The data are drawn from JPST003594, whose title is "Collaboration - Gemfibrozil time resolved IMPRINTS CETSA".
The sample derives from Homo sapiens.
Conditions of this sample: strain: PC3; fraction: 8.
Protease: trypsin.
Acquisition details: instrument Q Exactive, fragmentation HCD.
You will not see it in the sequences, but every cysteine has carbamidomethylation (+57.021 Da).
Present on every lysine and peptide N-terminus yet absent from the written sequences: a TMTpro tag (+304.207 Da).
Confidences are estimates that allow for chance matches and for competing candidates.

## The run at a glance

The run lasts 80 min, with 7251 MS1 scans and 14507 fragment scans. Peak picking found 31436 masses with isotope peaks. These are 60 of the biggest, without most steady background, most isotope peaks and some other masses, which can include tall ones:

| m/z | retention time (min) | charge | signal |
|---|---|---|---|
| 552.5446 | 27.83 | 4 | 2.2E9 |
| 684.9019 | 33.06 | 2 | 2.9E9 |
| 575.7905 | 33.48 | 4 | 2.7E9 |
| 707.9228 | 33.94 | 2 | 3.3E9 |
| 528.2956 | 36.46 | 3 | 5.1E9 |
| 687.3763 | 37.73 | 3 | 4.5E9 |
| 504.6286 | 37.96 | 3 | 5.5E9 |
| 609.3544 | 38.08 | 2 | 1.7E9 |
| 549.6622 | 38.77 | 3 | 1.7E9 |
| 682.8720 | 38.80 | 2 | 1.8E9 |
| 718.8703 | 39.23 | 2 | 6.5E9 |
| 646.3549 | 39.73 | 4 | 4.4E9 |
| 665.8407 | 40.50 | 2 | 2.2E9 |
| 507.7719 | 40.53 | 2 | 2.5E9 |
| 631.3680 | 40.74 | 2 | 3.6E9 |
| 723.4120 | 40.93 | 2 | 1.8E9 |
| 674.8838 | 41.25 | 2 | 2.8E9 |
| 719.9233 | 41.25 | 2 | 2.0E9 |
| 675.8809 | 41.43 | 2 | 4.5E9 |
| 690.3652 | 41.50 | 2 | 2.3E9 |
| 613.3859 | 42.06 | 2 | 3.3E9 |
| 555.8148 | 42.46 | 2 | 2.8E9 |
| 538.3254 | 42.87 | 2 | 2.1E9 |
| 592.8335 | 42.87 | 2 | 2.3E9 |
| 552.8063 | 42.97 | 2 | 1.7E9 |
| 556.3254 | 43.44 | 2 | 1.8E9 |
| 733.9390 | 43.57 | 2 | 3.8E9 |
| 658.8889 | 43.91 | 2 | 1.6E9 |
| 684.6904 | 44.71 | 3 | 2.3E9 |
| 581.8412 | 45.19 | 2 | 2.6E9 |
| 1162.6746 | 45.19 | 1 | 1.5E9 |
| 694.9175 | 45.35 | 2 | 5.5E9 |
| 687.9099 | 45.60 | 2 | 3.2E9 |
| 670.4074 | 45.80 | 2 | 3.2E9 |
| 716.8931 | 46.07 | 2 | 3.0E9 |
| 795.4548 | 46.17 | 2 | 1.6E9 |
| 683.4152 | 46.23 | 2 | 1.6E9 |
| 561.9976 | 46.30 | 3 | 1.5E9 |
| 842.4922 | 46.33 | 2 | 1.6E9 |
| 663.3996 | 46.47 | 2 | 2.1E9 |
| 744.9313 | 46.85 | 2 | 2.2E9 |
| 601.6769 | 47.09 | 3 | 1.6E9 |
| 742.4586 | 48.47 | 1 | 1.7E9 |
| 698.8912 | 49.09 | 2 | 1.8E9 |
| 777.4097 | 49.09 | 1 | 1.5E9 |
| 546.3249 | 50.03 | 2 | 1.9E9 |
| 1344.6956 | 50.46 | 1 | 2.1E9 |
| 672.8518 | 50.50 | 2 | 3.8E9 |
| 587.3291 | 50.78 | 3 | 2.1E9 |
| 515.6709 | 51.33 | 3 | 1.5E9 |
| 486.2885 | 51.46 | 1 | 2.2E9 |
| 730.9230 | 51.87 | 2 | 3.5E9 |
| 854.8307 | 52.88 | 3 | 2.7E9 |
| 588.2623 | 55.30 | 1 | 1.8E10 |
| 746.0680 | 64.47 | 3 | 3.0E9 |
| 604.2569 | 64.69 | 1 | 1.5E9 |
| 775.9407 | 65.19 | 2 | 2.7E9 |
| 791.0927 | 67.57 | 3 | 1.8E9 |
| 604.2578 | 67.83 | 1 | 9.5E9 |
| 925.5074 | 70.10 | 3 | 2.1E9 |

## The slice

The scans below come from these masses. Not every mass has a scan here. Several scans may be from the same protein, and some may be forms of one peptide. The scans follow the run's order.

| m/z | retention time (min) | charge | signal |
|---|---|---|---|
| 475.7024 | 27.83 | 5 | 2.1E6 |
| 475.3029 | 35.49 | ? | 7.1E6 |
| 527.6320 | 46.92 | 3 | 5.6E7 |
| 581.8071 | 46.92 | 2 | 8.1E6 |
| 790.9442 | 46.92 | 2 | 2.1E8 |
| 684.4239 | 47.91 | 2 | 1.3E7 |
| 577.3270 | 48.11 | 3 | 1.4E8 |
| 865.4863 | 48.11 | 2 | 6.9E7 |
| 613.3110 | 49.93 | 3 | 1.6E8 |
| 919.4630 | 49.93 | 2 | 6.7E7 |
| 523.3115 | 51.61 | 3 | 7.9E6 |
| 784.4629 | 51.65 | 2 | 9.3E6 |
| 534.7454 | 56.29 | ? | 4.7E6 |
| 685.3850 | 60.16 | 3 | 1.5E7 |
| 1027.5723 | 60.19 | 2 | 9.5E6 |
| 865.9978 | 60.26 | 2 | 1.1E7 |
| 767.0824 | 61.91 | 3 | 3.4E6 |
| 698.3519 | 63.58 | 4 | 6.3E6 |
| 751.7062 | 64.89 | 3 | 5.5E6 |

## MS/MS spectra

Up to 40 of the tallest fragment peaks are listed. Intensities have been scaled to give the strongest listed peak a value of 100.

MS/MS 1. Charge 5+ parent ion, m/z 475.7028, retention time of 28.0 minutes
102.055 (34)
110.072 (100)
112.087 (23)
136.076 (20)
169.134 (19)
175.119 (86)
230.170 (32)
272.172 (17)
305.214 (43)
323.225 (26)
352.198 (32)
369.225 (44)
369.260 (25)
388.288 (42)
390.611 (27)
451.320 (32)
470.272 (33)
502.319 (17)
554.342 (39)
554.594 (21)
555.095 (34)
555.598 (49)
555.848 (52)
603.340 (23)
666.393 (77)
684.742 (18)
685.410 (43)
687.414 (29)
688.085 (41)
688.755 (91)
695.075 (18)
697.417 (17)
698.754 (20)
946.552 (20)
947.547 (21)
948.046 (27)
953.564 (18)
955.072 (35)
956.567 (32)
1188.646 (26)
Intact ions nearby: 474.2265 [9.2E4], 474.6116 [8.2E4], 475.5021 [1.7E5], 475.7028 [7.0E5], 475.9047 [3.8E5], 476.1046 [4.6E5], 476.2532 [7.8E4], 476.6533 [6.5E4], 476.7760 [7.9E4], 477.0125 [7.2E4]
What it could be: {"KKPNATRPVTPPR": "confident"}
From: Serine/threonine-protein phosphatase PP1-gamma catalytic subunit (PPP1CC, P36873)
Assignments:
175.119	y1
666.393	y6
369.225	y3
305.214	whole tag
470.272	y4
352.198	y3-NH3
390.611	b2+++
1188.646	y11-NH3
369.260	b1++
112.087	imm. R-NH3
603.340	y11++
272.172	y2

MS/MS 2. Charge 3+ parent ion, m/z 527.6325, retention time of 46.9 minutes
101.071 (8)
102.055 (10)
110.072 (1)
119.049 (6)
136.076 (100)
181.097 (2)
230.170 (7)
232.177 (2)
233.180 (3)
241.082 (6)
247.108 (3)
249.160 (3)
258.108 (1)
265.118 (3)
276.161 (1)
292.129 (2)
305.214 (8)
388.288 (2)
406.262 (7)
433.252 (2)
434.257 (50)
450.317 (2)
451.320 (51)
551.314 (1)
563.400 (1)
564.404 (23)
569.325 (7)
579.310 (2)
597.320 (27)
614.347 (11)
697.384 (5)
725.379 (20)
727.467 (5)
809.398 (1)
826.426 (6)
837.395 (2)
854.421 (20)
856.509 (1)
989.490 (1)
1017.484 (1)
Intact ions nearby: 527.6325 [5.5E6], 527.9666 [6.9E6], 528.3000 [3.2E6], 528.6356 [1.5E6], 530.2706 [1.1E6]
What it could be: {"EYQEYLK": "confident"}
From: RNA guanine-N7 methyltransferase activating subunit (RAMAC, Q9BTL3) (or a close relative)
Assignments:
136.076	imm. Y
451.320	y1
434.257	b1
597.320	b2
564.404	y2
854.421	b4
725.379	b3
102.055	imm. E
101.071	imm. Q
305.214	whole tag
569.325	a2
406.262	a1
826.426	a4
697.384	a3
727.467	y3
837.395	b4-NH3
579.310	b2-H2O
292.129	int(YQ)
258.108	int(QE)
1017.484	b5
856.509	y4
989.490	a5

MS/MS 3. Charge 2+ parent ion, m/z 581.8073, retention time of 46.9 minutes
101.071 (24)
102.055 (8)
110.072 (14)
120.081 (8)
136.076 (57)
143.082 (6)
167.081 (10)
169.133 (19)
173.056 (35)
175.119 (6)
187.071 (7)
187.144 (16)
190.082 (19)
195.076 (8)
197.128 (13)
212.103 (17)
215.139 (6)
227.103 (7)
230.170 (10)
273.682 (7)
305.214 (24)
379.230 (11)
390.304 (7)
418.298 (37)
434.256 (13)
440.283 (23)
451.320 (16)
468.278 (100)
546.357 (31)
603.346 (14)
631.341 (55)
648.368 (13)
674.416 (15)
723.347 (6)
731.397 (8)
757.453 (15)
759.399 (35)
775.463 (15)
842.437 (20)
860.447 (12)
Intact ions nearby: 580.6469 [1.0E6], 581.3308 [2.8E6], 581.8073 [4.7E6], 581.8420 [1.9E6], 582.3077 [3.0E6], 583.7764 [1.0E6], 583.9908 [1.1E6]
What it could be: {"YYQTIGN": "probable"}
From: 26S proteasome non-ATPase regulatory subunit 13 (PSMD13, Q9UNM6)
Assignments:
468.278	b1
136.076	imm. Y
631.341	b2
173.056	y2-NH3
759.399	b3
305.214	whole tag
101.071	imm. Q
440.283	a1
842.437	b4-H2O
190.082	y2
187.144	int(TI-CO)
603.346	a2
197.128	int(TI-H2O)
860.447	b4
731.397	a3
215.139	int(TI)

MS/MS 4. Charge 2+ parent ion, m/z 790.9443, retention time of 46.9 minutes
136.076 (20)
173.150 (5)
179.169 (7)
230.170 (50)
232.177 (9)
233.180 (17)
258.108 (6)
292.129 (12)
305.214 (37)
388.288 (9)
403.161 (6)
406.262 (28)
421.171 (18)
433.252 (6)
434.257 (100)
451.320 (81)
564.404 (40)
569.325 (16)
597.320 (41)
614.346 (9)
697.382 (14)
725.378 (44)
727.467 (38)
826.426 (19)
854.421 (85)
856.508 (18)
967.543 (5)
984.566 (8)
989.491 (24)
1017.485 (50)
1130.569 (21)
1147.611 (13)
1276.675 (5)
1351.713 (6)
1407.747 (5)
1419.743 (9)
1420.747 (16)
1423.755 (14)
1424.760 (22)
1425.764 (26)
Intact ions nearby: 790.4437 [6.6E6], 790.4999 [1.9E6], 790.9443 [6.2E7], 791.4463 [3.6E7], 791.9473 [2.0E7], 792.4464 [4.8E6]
The same neutral mass as scan 2, in a different charge state and at about the same time. Recurring here: scan 2's b2, b3, b4, b5, y1, y2, y3 and y4.
What it could be: {"EYQEYLK": "confident"}
From: RNA guanine-N7 methyltransferase activating subunit (RAMAC, Q9BTL3) (or a close relative)
Assignments:
434.257	b1
854.421	b4
451.320	y1
1017.485	b5
725.378	b3
597.320	b2
564.404	y2
727.467	y3
305.214	whole tag
406.262	a1
989.491	a5
1130.569	b6
136.076	imm. Y
826.426	a4
421.171	int(YQE)
856.508	y4
569.325	a2
697.382	a3
292.129	int(YQ)
984.566	y5
403.161	int(YQE-H2O)
258.108	int(QE)
967.543	y5-NH3

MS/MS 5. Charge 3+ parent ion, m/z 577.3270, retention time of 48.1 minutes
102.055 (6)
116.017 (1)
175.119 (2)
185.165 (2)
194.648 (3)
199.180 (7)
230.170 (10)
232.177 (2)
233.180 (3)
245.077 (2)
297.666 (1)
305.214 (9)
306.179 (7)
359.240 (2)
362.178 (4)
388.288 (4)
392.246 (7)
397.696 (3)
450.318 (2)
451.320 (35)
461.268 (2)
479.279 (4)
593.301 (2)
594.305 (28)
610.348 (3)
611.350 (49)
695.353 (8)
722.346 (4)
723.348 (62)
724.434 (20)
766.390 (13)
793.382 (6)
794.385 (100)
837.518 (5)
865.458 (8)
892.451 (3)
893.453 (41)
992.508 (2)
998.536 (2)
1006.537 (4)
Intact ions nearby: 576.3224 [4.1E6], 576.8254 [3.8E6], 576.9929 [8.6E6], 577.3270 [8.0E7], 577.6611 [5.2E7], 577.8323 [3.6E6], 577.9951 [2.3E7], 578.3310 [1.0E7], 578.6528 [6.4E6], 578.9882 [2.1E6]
What it could be: {"SSDEAVILCK": "confident"}
From: 26S proteasome non-ATPase regulatory subunit 13 (PSMD13, Q9UNM6)
Assignments:
794.385	b5
723.348	b4
611.350	y2
893.453	b6
451.320	y1
594.305	b3
724.434	y3
766.390	a5
305.214	whole tag
865.458	a6
695.353	a4
306.179	y2++
392.246	b1
102.055	imm. E
837.518	y4
479.279	b2
1006.537	b7
245.077	int(DE)
461.268	b2-H2O
297.666	y2-NH3++

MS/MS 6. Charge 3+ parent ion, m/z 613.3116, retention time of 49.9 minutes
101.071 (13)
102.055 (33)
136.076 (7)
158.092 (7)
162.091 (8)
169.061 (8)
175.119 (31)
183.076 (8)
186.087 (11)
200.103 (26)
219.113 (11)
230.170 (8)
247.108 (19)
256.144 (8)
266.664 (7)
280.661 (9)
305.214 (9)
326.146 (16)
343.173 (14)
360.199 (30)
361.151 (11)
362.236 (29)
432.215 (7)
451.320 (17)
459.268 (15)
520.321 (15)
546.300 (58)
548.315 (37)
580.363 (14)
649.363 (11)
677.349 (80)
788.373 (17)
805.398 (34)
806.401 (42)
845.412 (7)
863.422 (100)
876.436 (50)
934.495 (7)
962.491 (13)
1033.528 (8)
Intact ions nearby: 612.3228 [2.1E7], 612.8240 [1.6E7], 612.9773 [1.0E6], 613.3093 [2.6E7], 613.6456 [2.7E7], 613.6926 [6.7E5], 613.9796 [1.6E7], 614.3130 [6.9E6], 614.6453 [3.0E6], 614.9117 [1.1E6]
What it could be: {"GWEEGVAQMSVGQR": "confident"}
From: Peptidyl-prolyl cis-trans isomerase FKBP1A (FKBP1A, P62942)
Assignments:
863.422	b5
546.300	y5
876.436	y8
806.401	b4
548.315	b2
805.398	y7
102.055	imm. E
175.119	y1
360.199	y3
362.236	b1
200.103	int(AQ)
788.373	y7-NH3
520.321	a2
459.268	y4
343.173	y3-NH3
101.071	imm. Q
962.491	b6
186.087	int(GQ)
649.363	a3
305.214	whole tag
1033.528	b7
845.412	b5-H2O
158.092	y1-NH3
934.495	a6

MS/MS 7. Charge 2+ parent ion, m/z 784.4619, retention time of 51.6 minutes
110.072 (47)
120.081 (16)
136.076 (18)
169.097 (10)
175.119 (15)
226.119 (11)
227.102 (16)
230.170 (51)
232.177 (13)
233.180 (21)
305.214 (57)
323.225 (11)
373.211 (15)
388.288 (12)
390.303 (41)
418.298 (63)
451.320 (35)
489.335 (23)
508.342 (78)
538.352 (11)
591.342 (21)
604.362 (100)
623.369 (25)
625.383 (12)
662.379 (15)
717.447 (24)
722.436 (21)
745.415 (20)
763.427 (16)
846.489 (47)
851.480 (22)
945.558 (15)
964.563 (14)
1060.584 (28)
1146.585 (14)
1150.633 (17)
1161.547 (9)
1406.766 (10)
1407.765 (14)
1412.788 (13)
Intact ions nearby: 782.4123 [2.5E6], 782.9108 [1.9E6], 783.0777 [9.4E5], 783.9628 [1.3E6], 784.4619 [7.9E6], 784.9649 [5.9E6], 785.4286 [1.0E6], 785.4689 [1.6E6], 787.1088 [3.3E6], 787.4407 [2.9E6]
What it could be: {"IADIEVDGK": "confident"}
From: Rho-related GTP-binding protein RhoC (RHOC, P08134)
Assignments:
604.362	b3
508.342	y2
418.298	b1
305.214	whole tag
846.489	b5
390.303	a1
451.320	y1
1060.584	b7
623.369	y3
717.447	b4
489.335	b2
851.480	y5
722.436	y4
1150.633	y8
945.558	b6
964.563	y6

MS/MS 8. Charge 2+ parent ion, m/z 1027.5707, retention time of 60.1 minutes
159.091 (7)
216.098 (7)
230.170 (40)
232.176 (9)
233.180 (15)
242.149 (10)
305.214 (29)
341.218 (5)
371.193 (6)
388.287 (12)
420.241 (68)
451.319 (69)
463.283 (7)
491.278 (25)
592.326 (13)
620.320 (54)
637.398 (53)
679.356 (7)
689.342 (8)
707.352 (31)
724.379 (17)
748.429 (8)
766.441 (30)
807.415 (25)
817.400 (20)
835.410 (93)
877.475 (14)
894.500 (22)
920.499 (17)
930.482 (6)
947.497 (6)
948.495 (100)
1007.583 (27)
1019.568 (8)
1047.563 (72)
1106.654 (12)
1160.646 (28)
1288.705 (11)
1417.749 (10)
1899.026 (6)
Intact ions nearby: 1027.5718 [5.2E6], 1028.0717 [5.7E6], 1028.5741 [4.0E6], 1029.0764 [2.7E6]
What it could be: {"DAESQLVLQEWK": "confident"}
From: 5'-nucleotidase domain-containing protein 3 (NT5DC3, Q86UY8)
Assignments:
948.495	b6
835.410	b5
1047.563	b7
451.319	y1
420.241	b1
620.320	b3
637.398	y2
707.352	b4
766.441	y3
305.214	whole tag
1160.646	b8
1007.583	y5
807.415	a5
491.278	b2
894.500	y4
817.400	b5-H2O
920.499	a6
877.475	y4-NH3
592.326	a3
1106.654	y6
1288.705	b9
242.149	int(QL)
1417.749	b10
748.429	y3-H2O
689.342	b4-H2O
1019.568	a7
159.091	imm. W
463.283	a2
679.356	a4
216.098	int(SQ)
930.482	b6-H2O
371.193	int(LQE)
341.218	int(QLV)

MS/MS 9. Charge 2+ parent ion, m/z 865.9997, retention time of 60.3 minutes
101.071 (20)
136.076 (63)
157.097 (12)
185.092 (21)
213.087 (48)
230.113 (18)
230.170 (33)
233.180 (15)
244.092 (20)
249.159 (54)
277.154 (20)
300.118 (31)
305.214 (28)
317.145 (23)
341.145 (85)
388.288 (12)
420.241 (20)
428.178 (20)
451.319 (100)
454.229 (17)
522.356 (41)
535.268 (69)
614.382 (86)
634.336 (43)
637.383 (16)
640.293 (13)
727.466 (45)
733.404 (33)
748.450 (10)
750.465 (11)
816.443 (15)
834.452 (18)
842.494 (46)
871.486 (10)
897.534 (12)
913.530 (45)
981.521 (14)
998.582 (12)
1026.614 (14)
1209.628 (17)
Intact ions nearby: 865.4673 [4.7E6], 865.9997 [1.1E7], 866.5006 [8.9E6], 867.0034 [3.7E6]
What it could be: {"DDVVTFIDAK": "probable"}
From: THO complex subunit 3 (THOC3, Q96J01)
Assignments:
451.319	y1
535.268	b2
634.336	b3
522.356	y2
733.404	b4
305.214	whole tag
420.241	b1
834.452	b5
1209.628	b8
637.383	y3
816.443	b5-H2O
981.521	b6
897.534	y5
998.582	y6
750.465	y4

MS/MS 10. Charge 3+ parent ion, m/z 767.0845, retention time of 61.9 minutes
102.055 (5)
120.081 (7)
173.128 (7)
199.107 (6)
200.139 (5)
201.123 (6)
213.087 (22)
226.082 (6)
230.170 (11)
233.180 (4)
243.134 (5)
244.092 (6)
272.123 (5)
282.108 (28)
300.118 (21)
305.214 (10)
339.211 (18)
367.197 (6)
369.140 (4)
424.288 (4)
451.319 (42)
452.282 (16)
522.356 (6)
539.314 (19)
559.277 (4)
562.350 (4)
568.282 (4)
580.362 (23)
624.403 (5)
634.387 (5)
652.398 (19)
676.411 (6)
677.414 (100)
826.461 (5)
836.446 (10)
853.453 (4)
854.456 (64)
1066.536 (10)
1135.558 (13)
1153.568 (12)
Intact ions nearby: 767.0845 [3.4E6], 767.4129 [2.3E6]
What it could be: {"FSIDSPDSLENIPEK": "confident"}
From: Rho-related GTP-binding protein RhoC (RHOC, P08134) (or a close relative)
Assignments:
677.414	y3
854.456	b5
451.319	y1
282.108	int(DSP-H2O)
580.362	y2
213.087	int(PD)
300.118	int(DSP)
652.398	b3
539.314	b2
339.211	y3++
452.282	b1
1135.558	b8-H2O
1153.568	b8
836.446	b5-H2O
305.214	whole tag
1066.536	b7
173.128	int(SI-CO)
120.081	imm. F
226.082	int(EN-H2O)
244.092	int(EN)
201.123	int(SI)
102.055	imm. E
624.403	a3
826.461	a5
634.387	b3-H2O
243.134	int(LE)
424.288	a1
562.350	y2-H2O

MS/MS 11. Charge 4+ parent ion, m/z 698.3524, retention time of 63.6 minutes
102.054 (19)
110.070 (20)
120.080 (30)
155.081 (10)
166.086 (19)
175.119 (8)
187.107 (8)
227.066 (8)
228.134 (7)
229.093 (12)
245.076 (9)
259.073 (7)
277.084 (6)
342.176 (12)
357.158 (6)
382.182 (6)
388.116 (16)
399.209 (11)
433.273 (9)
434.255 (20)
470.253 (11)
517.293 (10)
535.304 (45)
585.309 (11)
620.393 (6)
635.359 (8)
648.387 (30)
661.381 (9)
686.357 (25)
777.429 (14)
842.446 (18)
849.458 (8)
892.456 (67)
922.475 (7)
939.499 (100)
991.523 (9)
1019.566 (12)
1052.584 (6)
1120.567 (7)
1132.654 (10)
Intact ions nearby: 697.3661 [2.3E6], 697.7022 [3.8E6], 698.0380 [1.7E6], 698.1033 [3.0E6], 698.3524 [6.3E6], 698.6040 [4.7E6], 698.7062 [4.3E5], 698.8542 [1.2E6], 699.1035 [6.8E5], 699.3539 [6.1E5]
What it could be: {"ETIEDVEEM(+15.99)LNNLPGVTSVHSR at M+1": "likely", "ETIEDVEEM(+15.99)LNN(+0.98)LPGVTSVHSR": "unlikely", "ETIEDVEEM(+15.99)LN(+0.98)NLPGVTSVHSR": "unlikely"}
Either deamidation, or the instrument picked a heavier isotope.
From: 26S proteasome non-ATPase regulatory subunit 13 (PSMD13, Q9UNM6)
Assignments, taking the likeliest candidate:
939.499	y9
892.456	b5
535.304	b2
648.387	b3
686.357	y6
110.070	imm. H
434.255	b1
102.054	imm. E
842.446	y8
777.429	b4
229.093	int(NN)
342.176	int(LNN)
470.253	y9++
399.209	y3
585.309	y5
517.293	b2-H2O
155.081	int(PG)
991.523	b6
245.076	int(ED)
187.107	int(SV)
227.066	int(ED-H2O)
175.119	y1
228.134	int(LN)
922.475	y9-NH3
259.073	int(EM(+15.99)-H2O)
1120.567	b7
620.393	a3
277.084	int(EM(+15.99))
382.182	y3-NH3
1052.584	y10

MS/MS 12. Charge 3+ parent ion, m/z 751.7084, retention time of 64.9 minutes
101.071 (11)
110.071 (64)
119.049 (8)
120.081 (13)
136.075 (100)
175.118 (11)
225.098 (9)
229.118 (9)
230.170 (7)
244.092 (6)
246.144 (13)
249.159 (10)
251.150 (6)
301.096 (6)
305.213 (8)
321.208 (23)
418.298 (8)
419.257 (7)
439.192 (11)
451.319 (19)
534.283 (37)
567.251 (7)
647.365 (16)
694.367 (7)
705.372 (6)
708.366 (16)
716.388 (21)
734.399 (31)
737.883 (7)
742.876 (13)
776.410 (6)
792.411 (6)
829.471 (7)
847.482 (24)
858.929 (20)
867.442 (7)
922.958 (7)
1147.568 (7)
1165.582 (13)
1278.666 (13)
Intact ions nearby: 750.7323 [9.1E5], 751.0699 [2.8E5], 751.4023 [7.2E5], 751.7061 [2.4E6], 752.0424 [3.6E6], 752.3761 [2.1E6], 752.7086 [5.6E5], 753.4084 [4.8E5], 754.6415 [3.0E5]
What it could be: {"NDLSICGTLHSVDQYLN": "confident"}
From: U6 snRNA-associated Sm-like protein LSm2 (LSM2, Q9Y333)
Assignments:
136.075	imm. Y
110.071	imm. H
534.283	b2
734.399	b4
847.482	b5
716.388	b4-H2O
858.929	b13++
708.366	b10++
647.365	b3
246.144	y2
1278.666	b9
1165.582	b8
742.876	b11-H2O++
439.192	int(HSVD)
101.071	imm. Q
225.098	int(HS)
229.118	y2-NH3
305.213	whole tag
829.471	b5-H2O
922.958	b14++
1147.568	b8-H2O
419.257	b1
251.150	int(LH)
792.411	b12-H2O++
244.092	int(DQ)

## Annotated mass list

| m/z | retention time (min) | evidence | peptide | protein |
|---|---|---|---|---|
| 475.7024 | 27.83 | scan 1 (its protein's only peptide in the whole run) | KKPNATRPVTPPR | PPP1CC (rests on one peptide) |
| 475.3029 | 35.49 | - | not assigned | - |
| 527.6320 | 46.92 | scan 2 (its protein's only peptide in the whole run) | EYQEYLK | RAMAC (or a close relative) (rests on one peptide) |
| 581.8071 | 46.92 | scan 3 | YYQTIGN | PSMD13 |
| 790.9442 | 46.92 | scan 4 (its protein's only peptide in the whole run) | EYQEYLK | RAMAC (or a close relative) (rests on one peptide) |
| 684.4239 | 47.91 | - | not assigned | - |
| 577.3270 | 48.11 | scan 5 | SSDEAVILCK | PSMD13 |
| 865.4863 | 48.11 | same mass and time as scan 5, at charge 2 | SSDEAVILCK | PSMD13 |
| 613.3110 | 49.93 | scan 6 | GWEEGVAQMSVGQR | FKBP1A |
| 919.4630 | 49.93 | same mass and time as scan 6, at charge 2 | GWEEGVAQMSVGQR | FKBP1A |
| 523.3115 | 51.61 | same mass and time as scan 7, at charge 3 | IADIEVDGK | RHOC |
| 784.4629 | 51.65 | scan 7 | IADIEVDGK | RHOC |
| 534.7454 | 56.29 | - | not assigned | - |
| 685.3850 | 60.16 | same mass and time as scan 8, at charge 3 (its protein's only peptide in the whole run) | DAESQLVLQEWK | NT5DC3 (rests on one peptide) |
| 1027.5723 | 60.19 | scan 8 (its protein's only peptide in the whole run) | DAESQLVLQEWK | NT5DC3 (rests on one peptide) |
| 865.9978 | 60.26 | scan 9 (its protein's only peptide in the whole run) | DDVVTFIDAK | THOC3 (rests on one peptide) |
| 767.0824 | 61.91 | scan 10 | FSIDSPDSLENIPEK | RHOC (or a close relative) |
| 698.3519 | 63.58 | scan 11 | ETIEDVEEM(+15.99)LNNLPGVTSVHSR at M+1 (uncertain) | PSMD13 |
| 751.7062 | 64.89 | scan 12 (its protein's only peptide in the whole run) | NDLSICGTLHSVDQYLN | LSM2 (rests on one peptide) |

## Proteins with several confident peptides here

- Scans 3, 5 and 11: 3 peptides of 26S proteasome non-ATPase regulatory subunit 13 (PSMD13, Q9UNM6). These scans cover residues 106-115, 133-154 and 162-168 of its 376 residues.
- Scans 7 and 10: 2 peptides of Rho-related GTP-binding protein RhoC (RHOC, P08134). These scans cover residues 43-51 and 84-98 of its 193 residues. 1 of the peptides could also come from a close relative.